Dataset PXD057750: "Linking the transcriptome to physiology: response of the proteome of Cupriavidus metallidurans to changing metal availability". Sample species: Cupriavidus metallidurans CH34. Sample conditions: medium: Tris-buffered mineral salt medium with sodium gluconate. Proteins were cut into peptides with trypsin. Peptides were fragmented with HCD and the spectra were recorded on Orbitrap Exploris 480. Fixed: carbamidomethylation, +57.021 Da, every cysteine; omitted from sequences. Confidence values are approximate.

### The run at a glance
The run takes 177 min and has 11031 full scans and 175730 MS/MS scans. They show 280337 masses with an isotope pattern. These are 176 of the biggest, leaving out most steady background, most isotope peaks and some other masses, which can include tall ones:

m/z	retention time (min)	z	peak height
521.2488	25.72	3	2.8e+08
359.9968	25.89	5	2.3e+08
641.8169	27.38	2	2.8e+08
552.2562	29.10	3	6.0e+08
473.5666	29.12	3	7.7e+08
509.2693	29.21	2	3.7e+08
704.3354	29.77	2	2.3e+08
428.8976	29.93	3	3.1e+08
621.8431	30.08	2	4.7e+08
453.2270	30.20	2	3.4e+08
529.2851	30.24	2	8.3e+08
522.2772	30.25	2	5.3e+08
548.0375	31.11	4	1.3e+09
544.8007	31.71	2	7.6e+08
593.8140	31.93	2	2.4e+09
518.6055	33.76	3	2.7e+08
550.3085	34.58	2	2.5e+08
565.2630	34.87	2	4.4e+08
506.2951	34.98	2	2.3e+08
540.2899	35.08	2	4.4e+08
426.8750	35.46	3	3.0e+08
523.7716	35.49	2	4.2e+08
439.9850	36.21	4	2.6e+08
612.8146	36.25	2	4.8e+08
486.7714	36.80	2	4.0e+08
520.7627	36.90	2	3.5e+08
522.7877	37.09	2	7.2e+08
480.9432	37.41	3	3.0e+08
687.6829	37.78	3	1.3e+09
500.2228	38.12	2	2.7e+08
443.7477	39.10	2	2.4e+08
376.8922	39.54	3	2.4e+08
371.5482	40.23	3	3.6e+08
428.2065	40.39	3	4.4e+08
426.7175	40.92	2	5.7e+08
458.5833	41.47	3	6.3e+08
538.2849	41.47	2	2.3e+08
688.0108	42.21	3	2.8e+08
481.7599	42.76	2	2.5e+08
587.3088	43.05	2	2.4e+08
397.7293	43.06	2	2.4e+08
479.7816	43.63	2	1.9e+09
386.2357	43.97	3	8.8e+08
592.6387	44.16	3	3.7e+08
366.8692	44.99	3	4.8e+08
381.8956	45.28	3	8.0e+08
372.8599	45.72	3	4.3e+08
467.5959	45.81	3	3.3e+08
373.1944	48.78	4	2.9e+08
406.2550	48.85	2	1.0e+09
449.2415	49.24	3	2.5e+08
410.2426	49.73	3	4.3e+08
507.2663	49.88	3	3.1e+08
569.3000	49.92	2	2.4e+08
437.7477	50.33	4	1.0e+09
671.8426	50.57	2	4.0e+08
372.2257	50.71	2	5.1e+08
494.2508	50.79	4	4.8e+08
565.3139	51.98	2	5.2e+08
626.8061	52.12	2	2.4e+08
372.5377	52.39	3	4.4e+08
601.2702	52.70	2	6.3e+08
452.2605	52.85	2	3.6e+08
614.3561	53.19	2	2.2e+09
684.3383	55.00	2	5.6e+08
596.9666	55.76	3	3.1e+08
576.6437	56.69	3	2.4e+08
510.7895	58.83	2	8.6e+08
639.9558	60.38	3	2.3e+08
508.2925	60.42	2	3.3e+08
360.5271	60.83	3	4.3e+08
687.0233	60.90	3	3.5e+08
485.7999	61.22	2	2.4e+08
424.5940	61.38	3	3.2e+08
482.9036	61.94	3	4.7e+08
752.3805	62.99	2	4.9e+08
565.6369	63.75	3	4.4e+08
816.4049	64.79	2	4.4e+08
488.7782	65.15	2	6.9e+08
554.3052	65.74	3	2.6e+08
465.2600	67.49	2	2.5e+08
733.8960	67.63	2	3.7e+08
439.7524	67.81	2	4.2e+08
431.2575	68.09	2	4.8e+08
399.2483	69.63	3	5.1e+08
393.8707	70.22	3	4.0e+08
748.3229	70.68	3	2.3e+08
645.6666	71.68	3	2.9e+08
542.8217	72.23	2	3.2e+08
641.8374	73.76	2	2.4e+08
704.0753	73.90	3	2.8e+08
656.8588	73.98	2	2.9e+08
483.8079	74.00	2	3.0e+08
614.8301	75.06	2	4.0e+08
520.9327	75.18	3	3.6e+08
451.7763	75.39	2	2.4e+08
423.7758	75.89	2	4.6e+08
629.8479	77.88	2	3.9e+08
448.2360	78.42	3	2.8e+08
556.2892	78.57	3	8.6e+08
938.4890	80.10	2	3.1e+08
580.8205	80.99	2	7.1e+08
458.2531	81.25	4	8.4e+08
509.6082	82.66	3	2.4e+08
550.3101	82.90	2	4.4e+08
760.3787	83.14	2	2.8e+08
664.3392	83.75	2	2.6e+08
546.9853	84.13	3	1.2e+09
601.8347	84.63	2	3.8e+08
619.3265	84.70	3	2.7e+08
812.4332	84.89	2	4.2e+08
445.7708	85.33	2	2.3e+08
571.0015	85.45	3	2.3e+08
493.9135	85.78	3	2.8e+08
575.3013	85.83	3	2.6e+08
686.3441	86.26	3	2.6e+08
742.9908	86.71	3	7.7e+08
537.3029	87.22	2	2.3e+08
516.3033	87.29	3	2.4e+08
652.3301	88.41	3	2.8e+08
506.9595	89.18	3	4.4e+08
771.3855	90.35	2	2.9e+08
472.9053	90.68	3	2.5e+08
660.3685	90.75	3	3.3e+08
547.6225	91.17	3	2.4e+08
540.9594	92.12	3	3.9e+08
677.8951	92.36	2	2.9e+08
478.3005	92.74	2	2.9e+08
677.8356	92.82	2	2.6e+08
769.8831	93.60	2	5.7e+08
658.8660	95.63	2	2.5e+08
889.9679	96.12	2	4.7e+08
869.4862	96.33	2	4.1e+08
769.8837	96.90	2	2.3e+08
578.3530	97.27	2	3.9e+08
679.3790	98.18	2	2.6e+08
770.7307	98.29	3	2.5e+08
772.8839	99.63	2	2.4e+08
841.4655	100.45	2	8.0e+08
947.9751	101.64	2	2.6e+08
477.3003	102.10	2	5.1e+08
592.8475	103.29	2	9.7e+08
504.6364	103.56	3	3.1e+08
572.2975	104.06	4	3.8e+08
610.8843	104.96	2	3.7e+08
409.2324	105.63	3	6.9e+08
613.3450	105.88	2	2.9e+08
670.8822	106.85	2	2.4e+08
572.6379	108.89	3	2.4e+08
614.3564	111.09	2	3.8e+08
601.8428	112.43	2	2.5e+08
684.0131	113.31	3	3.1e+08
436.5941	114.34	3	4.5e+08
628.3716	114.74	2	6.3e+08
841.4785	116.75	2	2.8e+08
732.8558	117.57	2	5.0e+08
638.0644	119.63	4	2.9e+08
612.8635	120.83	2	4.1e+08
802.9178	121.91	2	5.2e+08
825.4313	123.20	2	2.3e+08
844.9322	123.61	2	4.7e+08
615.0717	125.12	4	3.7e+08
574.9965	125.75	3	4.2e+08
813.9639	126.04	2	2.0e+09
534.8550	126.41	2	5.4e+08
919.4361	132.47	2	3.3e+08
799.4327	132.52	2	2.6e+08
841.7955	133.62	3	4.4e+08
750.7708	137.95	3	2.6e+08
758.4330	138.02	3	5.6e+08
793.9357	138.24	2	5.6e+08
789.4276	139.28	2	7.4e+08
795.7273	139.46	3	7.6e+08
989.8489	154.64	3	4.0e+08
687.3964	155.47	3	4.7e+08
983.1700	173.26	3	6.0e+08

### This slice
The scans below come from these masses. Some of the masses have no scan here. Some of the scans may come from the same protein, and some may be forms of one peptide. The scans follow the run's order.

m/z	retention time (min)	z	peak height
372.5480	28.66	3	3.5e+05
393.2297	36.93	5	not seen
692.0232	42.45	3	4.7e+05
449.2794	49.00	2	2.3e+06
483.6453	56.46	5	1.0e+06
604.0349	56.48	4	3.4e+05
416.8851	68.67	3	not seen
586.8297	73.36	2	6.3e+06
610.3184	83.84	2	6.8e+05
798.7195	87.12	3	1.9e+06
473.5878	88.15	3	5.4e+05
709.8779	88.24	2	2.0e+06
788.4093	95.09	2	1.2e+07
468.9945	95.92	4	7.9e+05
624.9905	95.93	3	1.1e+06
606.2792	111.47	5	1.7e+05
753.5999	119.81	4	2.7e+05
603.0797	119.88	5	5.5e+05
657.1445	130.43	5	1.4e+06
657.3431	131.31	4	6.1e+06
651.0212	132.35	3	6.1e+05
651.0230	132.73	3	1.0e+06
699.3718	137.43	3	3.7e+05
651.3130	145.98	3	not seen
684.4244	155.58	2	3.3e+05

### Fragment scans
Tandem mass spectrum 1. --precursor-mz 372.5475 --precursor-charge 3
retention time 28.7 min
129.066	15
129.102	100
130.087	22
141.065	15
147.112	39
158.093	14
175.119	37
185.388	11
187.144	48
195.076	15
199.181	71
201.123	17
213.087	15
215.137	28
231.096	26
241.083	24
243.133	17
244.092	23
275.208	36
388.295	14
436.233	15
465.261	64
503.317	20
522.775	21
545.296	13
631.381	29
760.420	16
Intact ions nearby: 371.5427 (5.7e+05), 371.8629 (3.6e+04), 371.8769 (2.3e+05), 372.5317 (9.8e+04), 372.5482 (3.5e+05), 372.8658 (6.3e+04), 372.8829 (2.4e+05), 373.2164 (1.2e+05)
Assignments: no assignments
Suggested sequence: no reliable match

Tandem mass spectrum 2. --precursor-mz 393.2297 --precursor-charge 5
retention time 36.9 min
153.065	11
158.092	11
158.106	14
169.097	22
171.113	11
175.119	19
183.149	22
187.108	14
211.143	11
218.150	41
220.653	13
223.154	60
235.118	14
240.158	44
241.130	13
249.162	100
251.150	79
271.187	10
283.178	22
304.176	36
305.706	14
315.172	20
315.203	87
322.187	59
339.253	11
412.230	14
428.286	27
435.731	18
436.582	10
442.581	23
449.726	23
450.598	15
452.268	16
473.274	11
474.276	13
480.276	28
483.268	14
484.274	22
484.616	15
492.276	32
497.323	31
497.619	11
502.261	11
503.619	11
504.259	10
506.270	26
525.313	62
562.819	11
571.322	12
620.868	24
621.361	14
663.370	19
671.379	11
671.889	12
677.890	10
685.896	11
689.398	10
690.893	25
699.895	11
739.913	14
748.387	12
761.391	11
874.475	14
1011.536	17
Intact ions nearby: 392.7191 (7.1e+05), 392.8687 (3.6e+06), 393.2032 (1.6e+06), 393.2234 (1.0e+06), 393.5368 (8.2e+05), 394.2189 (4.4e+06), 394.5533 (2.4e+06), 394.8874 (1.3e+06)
Assignments: no assignments
Suggested sequence: unknown

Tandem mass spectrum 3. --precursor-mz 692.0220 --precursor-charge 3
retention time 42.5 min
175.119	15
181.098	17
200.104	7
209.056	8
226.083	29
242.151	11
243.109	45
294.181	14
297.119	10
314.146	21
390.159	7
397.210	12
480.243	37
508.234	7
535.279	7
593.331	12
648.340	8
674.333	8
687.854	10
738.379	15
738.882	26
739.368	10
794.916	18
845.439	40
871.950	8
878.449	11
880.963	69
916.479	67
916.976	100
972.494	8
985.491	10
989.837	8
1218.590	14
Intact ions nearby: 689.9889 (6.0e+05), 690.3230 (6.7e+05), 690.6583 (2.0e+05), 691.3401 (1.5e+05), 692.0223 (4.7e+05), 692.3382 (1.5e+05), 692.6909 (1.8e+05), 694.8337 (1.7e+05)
Assignments: y1 175.119; y5 535.279; y8 878.449; y11 1218.590; y12++ 687.854; y13++ 738.379; y14++ 794.916; y15++ 845.439; y16++ 880.963; y17++ 916.479; b2 243.109; b3 314.146; y16-H2O++ 871.950; b2-NH3 226.083; b3-NH3 297.119; int(QA) 200.104; y13++ 13C 738.882; y17++ 13C 916.976
Suggested sequence: NQAATITRPQDETLTTSAR
ID confidence: confident

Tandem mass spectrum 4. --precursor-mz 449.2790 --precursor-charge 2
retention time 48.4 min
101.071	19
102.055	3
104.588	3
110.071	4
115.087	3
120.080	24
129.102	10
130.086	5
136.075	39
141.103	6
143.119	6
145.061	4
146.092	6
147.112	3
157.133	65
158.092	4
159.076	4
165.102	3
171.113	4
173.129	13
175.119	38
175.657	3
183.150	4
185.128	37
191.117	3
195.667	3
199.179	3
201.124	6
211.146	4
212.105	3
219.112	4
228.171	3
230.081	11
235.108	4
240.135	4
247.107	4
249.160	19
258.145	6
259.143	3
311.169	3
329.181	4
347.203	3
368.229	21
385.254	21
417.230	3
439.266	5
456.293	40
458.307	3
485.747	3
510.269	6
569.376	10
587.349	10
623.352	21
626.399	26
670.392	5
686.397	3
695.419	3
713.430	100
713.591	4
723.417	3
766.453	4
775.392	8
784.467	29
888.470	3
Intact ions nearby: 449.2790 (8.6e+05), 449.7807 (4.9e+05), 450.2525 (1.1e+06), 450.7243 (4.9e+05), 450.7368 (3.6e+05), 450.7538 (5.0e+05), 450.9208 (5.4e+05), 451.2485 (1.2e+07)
Assignments: y1 175.119; y3 385.254; y4 456.293; y5 569.376; y6 626.399; y7 713.430; y8 784.467; b2 185.128; b4 329.181; y1-NH3 158.092; y3-NH3 368.229; y4-NH3 439.266; y7-H2O 695.419; y8-H2O 766.453; b4-H2O 311.169; a2 157.133; int(GI-CO) 143.119; int(SG) 145.061; int(AS) 159.076; int(GI) 171.113; int(SGI-H2O) 240.135; int(SGI) 258.145
Suggested sequence: LASGIAPIR
ID confidence: confident

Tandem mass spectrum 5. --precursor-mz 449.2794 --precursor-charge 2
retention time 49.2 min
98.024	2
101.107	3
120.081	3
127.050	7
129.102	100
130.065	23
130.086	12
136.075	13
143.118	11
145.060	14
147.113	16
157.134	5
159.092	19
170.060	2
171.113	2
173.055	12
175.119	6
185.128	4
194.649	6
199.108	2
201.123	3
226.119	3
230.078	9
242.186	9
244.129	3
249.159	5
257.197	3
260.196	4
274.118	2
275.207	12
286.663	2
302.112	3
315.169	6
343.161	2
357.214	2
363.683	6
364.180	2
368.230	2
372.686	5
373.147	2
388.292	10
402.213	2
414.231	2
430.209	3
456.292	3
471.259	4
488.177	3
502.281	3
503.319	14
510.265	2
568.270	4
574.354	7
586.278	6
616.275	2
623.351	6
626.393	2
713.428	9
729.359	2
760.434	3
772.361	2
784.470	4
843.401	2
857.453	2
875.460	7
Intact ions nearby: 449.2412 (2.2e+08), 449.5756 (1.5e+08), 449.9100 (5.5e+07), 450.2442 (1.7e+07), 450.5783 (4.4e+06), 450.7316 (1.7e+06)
The same precursor as scan 4. Recurring here: scan 4's b2, y1, y4, y6, y7 and y8.
Assignments: y1 175.119; y4 456.292; y6 626.393; y7 713.428; y7++ 357.214; y8 784.470; b2 185.128; y3-NH3 368.230; a2 157.134
Suggested sequence: LASGIAPIR
ID confidence: probable

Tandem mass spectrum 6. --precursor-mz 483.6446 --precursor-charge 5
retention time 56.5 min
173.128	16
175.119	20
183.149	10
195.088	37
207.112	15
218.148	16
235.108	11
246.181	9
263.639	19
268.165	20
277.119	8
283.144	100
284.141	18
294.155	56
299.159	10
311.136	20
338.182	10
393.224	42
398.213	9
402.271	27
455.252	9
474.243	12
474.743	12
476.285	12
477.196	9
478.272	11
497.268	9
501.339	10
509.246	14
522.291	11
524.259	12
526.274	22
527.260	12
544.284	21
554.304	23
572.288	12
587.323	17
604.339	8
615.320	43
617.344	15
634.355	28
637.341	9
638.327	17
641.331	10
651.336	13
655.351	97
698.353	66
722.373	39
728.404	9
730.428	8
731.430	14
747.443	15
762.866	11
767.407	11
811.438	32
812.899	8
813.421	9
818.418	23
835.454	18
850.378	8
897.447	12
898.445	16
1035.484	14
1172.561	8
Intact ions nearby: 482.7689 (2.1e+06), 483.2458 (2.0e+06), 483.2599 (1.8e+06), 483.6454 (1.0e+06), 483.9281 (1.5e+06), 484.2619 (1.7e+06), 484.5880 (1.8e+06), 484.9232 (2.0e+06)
Assignments: y1 175.119; y4 476.285; y5 604.339; y6 767.407; y7 898.445; y9 1172.561; y12++ 762.866; y15++ 897.447; b2 195.088; b3 294.155; b4 393.224; b5 524.259; y5-NH3 587.323; y8-H2O++ 509.246; b11-H2O++ 544.284; int(PGL) 268.165
Suggested sequence: GHVVMPGLVNTHHHMYQSLTR
ID confidence: confident

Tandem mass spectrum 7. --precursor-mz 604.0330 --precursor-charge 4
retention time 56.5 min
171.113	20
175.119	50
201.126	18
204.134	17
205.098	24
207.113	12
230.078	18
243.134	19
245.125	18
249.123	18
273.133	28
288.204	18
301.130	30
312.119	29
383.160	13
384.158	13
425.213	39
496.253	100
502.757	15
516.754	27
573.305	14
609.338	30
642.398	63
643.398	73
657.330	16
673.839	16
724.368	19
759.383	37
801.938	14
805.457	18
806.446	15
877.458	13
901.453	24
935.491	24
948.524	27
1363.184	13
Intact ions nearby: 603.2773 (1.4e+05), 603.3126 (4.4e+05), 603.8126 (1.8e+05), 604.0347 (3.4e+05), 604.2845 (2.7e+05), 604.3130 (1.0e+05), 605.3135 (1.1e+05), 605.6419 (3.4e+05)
Assignments: y1 175.119; y3 425.213; y4 496.253; y5 609.338; y6 724.368; b2 301.130; b6 657.330; b9++ 516.754; b10++ 573.305; y2-NH3 245.125; a2 273.133
Suggested sequence: HYGVSLHTHLAEN(+0.98)DNDIAYSR
ID confidence: possible
Other candidates: HYGVSLHTHLAENDN(+0.98)DIAYSR (possible)

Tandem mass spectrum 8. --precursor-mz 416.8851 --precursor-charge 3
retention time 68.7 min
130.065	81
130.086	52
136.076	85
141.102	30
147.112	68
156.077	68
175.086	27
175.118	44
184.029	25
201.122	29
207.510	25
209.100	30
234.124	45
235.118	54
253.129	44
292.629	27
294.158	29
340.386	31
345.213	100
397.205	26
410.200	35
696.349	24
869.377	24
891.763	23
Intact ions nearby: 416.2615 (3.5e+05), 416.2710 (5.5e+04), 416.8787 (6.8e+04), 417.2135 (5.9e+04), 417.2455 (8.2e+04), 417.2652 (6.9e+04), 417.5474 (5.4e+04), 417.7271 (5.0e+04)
Assignments: no assignments
Suggested sequence: none found

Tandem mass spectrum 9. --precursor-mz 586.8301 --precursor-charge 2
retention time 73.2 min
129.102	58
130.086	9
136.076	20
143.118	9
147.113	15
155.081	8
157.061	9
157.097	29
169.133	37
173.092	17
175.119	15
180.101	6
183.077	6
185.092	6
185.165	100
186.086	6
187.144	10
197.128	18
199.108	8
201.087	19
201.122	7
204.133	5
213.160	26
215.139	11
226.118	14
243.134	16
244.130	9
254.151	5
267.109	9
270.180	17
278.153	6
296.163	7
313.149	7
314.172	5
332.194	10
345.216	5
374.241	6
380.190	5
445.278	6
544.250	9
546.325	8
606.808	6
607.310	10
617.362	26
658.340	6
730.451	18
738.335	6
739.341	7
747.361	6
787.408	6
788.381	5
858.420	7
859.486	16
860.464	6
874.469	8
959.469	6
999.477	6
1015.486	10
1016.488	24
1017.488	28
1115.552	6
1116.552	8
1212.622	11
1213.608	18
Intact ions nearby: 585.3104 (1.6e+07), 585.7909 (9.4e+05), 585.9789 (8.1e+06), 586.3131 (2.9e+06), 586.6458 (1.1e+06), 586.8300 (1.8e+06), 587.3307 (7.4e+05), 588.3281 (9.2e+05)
Assignments: y1 147.113; y4 332.194; y5 445.278; y6 546.325; y7 617.362; y8 730.451; y9 859.486; b2 201.087; b3 314.172; y1-H2O 129.102; y1-NH3 130.086; y2-NH3 201.122; b2-H2O 183.077; b3-H2O 296.163; a2 173.092; int(GGA) 186.086
Suggested sequence: EALEIATLGGAK
ID confidence: confident

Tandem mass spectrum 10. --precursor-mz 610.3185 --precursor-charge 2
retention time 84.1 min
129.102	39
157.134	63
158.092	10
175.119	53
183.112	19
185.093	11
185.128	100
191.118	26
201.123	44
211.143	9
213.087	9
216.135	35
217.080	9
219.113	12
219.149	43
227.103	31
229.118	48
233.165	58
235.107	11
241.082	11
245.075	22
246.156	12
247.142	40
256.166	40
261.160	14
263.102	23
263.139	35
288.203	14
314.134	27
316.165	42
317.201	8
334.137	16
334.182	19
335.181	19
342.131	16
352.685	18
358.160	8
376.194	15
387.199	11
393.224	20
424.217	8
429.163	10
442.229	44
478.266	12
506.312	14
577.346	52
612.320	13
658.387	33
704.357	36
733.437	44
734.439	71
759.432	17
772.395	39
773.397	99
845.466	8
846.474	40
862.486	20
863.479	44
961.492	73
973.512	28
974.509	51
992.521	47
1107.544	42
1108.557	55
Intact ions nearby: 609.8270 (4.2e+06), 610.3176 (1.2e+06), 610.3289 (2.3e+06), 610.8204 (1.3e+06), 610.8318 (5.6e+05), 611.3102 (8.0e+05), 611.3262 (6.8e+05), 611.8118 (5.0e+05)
Assignments: y1 175.119; y2 246.156; y3 393.224; y4 506.312; y5 577.346; y7 733.437; y8 862.486; b2 229.118; b3 358.160; y1-NH3 158.092; y3-NH3 376.194; y9-H2O 973.512; a2 201.123
Suggested sequence: LDEEGVALFAR
ID confidence: confident

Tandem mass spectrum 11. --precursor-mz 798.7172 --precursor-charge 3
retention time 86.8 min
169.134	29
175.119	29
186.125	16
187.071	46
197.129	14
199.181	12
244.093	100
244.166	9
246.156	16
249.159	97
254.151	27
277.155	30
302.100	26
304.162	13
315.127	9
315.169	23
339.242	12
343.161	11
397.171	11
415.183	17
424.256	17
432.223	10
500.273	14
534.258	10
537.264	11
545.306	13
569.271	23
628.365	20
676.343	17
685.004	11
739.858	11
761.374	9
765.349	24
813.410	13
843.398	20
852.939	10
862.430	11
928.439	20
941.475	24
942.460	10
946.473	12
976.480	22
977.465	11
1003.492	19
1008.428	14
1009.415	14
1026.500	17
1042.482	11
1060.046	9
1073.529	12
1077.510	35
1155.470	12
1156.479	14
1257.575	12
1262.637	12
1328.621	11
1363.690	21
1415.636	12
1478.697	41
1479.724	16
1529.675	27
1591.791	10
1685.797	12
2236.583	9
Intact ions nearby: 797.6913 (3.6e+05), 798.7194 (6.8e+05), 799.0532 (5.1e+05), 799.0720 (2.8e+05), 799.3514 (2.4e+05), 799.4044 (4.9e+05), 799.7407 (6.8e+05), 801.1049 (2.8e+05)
Assignments: y1 175.119; y2 246.156; y4 432.223; y5 545.306; y6 676.343; y7 813.410; y9 941.475; y12 1257.575; y13 1328.621; y14 1415.636; y16 1529.675; y16++ 765.349; y18 1685.797; y18++ 843.398; y20++ 928.439; y22++ 1026.500; b2 187.071; b3 244.093; b4 343.161; a4 315.169; int(GVP) 254.151; int(PVGLG) 424.256
Suggested sequence: DAGVPVGLGVGGSASNDGAHMLGEAR
ID confidence: confident

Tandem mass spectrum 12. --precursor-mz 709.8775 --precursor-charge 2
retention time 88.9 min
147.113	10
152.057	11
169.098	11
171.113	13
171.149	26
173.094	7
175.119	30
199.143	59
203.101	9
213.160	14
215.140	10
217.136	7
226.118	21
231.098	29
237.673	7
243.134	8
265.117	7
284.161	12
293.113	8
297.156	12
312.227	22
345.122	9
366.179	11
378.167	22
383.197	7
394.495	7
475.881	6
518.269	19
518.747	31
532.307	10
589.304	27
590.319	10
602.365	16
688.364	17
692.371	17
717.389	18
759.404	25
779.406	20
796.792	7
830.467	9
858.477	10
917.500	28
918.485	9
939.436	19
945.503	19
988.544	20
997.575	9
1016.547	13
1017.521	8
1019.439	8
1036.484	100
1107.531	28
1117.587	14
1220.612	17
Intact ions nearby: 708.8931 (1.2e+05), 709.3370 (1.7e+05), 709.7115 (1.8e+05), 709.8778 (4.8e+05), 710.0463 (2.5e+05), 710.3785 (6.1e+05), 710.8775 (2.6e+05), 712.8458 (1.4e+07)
Assignments: y1 175.119; y6 692.371; y7 779.406; y8 939.436; y9 1036.484; y9++ 518.747; y10 1107.531; y11 1220.612; b2 199.143; b3 312.227; a2 171.149; int(PCS) 345.122
Suggested sequence: VVLAPCSPFSVSR
ID confidence: confident
Likely interfering peptide: TEFVIQPAPQASVAVAGSQAR, charge 3, m/z 709.71; its peaks: b2 231.098; b3 378.167; y5 518.269; y6 589.304; b5 590.319; y9 858.477; y11 1016.547

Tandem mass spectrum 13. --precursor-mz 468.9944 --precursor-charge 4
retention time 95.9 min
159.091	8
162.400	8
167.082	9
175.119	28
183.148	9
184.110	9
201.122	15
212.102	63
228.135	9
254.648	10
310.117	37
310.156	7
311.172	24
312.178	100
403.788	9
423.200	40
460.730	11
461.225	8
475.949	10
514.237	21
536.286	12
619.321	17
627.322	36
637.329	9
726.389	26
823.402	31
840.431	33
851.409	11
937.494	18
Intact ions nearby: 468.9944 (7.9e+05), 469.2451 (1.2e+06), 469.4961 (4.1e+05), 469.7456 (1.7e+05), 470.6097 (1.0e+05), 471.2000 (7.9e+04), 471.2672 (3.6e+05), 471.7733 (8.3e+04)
Assignments: y1 175.119; y2 312.178; y4 514.237; y5 627.322; y6 726.389; y7 840.431; y8 937.494; b3 310.117; b4 423.200; b4++ 212.102; b5 536.286; b6 637.329; b8 823.402; y8-NH3++ 460.730; b6-H2O 619.321; int(LS) 201.122; int(PNV) 311.172
Suggested sequence: DGHLLTADLPNVLSDHR
ID confidence: confident

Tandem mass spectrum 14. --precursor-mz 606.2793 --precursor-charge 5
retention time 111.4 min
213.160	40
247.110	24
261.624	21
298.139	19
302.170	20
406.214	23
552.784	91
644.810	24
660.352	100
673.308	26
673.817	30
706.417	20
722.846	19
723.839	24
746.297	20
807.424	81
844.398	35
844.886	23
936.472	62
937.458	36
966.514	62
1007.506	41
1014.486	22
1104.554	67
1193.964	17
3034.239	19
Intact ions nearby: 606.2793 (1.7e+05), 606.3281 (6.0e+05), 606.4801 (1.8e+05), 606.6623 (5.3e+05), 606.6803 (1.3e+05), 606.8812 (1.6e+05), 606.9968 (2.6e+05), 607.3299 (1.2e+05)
Assignments: y3 406.214; y7 937.458; y10++ 644.810; y11++ 673.308; y12++ 722.846; y14++ 844.398
Suggested sequence: FGM(+15.99)TPAQYAEDLGWVGHDVWHAHCVK
ID confidence: possible

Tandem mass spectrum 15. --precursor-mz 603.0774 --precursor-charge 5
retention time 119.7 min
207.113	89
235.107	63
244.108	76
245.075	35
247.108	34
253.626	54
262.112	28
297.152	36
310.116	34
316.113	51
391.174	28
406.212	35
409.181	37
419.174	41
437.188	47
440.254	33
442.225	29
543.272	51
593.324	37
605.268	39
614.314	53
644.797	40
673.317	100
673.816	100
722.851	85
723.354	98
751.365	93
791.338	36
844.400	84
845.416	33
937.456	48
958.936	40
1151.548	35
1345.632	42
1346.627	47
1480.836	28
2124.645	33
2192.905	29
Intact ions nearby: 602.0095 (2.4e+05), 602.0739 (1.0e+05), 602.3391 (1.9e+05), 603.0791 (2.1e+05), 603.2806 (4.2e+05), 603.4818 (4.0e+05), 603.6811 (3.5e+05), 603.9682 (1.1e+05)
Assignments: y3 406.212; y4 543.272; y5 614.314; y6 751.365; y7 937.456; y9 1151.548; y10++ 644.797; y11 1345.632; y11++ 673.317; y12++ 722.851; y14++ 844.400; b4 437.188; b6 605.268; b4-H2O 419.174; int(YA-CO) 207.113; int(YA) 235.107; int(GW) 244.108; int(ED) 245.075; int(GHD) 310.116; int(AED) 316.113; int(VGHD) 409.181; y11++ 13C 673.816; y12++ 13C 723.354; y11 13C 1346.627
Suggested sequence: FGMTPAQYAEDLGWVGHDVWHAHCVK
ID confidence: probable

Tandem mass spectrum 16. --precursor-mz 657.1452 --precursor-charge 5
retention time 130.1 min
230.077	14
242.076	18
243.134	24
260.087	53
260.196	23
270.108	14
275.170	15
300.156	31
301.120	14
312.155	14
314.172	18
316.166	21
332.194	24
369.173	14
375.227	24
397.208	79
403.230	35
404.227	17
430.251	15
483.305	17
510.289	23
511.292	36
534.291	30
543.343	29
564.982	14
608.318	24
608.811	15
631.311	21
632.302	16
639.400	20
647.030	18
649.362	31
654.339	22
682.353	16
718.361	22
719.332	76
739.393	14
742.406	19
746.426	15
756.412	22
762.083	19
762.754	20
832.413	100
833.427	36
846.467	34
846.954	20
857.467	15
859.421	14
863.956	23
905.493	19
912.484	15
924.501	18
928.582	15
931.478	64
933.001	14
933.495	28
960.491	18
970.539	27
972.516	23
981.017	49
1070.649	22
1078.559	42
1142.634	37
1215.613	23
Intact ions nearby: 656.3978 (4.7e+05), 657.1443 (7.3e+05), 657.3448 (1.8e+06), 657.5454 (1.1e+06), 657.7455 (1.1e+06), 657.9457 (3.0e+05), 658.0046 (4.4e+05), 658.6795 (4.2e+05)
Assignments: y3 275.170; y4 332.194; y5 403.230; y7 632.302; y8 719.332; y9 832.413; y10 931.478; y11 1078.559; y12 1215.613; y12++ 608.318; y17++ 863.956; y19++ 981.017; y19+++ 654.339; y22++ 1142.634; y22+++ 762.083; b3 260.087; b28+++ 960.491; y19-NH3++ 972.516; b3-H2O 242.076; int(ND) 230.077; int(LE) 243.134; int(DGP) 270.108; int(GLE) 300.156; int(PVD) 312.155
Suggested sequence: SGDGPVDGQGKPLLPHGLEVLHFVLSNDAGAGK
ID confidence: probable

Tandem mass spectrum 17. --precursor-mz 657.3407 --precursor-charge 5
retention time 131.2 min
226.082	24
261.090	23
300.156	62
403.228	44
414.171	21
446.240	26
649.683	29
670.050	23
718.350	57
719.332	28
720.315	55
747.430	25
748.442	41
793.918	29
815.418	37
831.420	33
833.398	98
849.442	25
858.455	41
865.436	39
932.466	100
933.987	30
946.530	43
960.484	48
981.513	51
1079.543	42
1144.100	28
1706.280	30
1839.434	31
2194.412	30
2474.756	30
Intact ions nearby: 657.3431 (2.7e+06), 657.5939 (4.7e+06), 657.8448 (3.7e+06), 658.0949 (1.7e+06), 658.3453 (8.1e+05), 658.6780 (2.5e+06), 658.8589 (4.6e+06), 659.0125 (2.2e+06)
Compared with scan 16, the neutral mass is about 0.98 Da heavier. The peaks in common include scan 16's y5. Moved by the same mass, divided by the ion's charge: that scan's y8 to 720.315, y9 to 833.398, y10 to 932.466, y11 to 1079.543, y19++ to 981.513.
Assignments: y5 403.228; y8 720.315; y9 833.398; y10 932.466; y11 1079.543; y19++ 981.513; int(GLE) 300.156
Suggested sequence: SGDGPVDGQGKPLLPHGLEVLHFVLSN(+0.98)DAGAGK
ID confidence: possible

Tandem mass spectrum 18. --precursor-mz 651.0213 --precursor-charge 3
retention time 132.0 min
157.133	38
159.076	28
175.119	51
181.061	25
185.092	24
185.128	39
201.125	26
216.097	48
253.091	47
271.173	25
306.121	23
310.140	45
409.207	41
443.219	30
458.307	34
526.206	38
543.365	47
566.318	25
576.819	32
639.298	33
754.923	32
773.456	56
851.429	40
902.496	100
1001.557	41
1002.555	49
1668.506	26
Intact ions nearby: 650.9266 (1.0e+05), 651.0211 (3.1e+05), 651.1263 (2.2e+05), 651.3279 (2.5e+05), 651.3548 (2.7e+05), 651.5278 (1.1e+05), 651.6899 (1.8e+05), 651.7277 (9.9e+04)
Assignments: y1 175.119; y5 543.365; y7 773.456; y8 902.496; y9 1001.557; y14++ 754.923; b2 216.097; b5 443.219; b9 851.429; y2-NH3 271.173; int(AI-CO) 157.133; int(AI) 185.128; int(PPD) 310.140; int(PPDV) 409.207; y9 13C 1002.555
Suggested sequence: SQGGLPPDVVVETEAAILR
ID confidence: probable

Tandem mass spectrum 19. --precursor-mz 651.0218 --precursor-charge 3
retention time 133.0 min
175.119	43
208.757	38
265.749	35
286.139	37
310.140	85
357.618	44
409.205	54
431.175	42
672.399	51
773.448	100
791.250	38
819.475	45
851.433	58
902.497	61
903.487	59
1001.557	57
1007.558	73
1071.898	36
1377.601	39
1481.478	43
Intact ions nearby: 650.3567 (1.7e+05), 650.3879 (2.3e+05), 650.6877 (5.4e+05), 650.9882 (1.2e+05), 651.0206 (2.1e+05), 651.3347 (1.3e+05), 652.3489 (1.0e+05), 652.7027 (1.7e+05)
Same precursor as scan 18. The peaks in common include scan 18's b9, y1, y7, y8 and y9.
Assignments: y1 175.119; y6 672.399; y7 773.448; y8 902.497; y9 1001.557; b9 851.433; int(PPD) 310.140; int(PPDV) 409.205; int(ETEA) 431.175
Suggested sequence: SQGGLPPDVVVETEAAILR
ID confidence: probable

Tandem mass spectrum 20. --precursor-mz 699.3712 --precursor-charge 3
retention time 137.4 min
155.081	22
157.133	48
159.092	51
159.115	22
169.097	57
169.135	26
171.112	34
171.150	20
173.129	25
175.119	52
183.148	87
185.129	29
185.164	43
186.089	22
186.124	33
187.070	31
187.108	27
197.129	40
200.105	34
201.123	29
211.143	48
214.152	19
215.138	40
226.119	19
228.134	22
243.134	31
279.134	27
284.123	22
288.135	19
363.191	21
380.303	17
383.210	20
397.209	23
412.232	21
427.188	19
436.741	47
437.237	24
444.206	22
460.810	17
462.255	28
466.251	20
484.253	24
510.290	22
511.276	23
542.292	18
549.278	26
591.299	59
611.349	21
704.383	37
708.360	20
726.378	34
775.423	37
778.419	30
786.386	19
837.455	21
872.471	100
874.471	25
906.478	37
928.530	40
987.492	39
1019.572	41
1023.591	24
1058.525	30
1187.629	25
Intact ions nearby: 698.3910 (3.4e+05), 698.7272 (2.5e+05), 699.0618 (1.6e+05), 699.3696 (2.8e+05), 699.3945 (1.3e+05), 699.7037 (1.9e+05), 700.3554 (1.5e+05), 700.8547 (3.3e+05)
Assignments: y3 363.191; y4 462.255; y5 591.299; y6 704.383; y7 775.423; y8 872.471; y8++ 436.741; y9 987.492; y10 1058.525; b3 200.105; b8-H2O 778.419; int(GAP) 226.119; int(ADP) 284.123; int(PVW) 383.210; int(LADP) 397.209; int(PVWT) 484.253; int(PAIEV) 510.290; int(PVWTLE) 726.378; imm W 159.092
Suggested sequence: AGAPVWTLELADPAIEVTDK
ID confidence: probable

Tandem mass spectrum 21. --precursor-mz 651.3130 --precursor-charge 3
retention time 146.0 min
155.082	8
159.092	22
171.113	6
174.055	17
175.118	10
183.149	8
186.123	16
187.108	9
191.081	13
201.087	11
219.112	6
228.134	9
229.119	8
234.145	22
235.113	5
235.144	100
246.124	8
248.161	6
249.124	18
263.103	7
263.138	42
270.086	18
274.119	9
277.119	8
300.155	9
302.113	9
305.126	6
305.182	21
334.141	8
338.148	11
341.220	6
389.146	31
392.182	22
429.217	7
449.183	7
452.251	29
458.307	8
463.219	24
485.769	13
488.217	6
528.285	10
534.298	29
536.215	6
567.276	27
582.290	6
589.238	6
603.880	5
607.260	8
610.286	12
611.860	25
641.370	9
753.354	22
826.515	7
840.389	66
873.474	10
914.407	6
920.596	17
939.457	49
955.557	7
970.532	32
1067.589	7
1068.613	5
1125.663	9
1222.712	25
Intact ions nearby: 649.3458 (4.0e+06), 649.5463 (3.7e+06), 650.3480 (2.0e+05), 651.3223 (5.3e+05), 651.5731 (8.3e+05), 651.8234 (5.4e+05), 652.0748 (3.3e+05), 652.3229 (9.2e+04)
Assignments: no assignments
Suggested sequence: not identified

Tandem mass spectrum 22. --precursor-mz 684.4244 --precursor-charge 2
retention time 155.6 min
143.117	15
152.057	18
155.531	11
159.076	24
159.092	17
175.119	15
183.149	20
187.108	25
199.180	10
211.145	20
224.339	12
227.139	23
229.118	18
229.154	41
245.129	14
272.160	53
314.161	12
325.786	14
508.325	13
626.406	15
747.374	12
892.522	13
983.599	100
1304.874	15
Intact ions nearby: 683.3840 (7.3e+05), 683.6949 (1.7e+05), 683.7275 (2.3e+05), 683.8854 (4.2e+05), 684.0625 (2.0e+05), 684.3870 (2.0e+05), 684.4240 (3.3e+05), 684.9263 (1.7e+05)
Assignments: y1 175.119; y6 626.406; b2 159.076; b3 272.160; b10 983.599
Suggested sequence: SALIPFLAGIPLR
ID confidence: probable

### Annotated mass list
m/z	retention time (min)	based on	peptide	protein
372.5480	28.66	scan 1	no label	-
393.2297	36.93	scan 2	no label	-
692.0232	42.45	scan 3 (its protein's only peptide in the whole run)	NQAATITRPQDETLTTSAR	sqhC (rests on one peptide)
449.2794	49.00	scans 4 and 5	LASGIAPIR	atzB
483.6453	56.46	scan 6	GHVVMPGLVNTHHHMYQSLTR	atzB
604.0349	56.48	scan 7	HYGVSLHTHLAEN(+0.98)DNDIAYSR (uncertain)	atzB
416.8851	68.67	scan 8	no label	-
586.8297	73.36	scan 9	EALEIATLGGAK	atzB
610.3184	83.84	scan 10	LDEEGVALFAR	atzB
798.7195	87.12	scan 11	DAGVPVGLGVGGSASNDGAHMLGEAR	atzB
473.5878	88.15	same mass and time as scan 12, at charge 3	VVLAPCSPFSVSR	atzB
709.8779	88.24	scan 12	VVLAPCSPFSVSR	atzB
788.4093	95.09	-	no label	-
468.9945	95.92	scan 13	DGHLLTADLPNVLSDHR	atzB
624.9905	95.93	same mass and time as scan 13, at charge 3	DGHLLTADLPNVLSDHR	atzB
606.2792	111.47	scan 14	FGM(+15.99)TPAQYAEDLGWVGHDVWHAHCVK (uncertain)	atzB, if the peptide is right
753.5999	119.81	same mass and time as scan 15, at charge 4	FGMTPAQYAEDLGWVGHDVWHAHCVK	atzB
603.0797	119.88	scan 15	FGMTPAQYAEDLGWVGHDVWHAHCVK	atzB
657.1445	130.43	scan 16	SGDGPVDGQGKPLLPHGLEVLHFVLSNDAGAGK	Beta-ketoacyl synthase-like N-terminal domain-containing protein (Q1LF35)
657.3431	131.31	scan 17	SGDGPVDGQGKPLLPHGLEVLHFVLSN(+0.98)DAGAGK (uncertain)	Beta-ketoacyl synthase-like N-terminal domain-containing protein (Q1LF35), if the peptide is right
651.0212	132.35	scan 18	SQGGLPPDVVVETEAAILR	atzB
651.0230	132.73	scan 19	SQGGLPPDVVVETEAAILR	atzB
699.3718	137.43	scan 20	AGAPVWTLELADPAIEVTDK	Beta-ketoacyl synthase-like N-terminal domain-containing protein (Q1LF35)
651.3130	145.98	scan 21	no label	-
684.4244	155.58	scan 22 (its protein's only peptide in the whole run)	SALIPFLAGIPLR	rfaF (rests on one peptide)

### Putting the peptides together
- Scans 4, 5, 6, 7, 9, 10, 11, 12, 13, 15, 18 and 19: 10 peptides of Hydroxydechloroatrazine ethylaminohydrolase, AtzB (Hydroxyatrazine hydrolase) (atzB, Q1LP54). These scans cover residues 66-86, 173-191, 211-223, 235-255, 258-294, 309-317, 321-346, 365-376 and 436-452 of its 467 residues. Scan 14 may belong here too.
- Scans 16 and 20: 2 peptides of Beta-ketoacyl synthase-like N-terminal domain-containing protein (Rmet_4376, Q1LF35). These scans cover residues 216-268 of its 286 residues. Scan 17 may belong here too.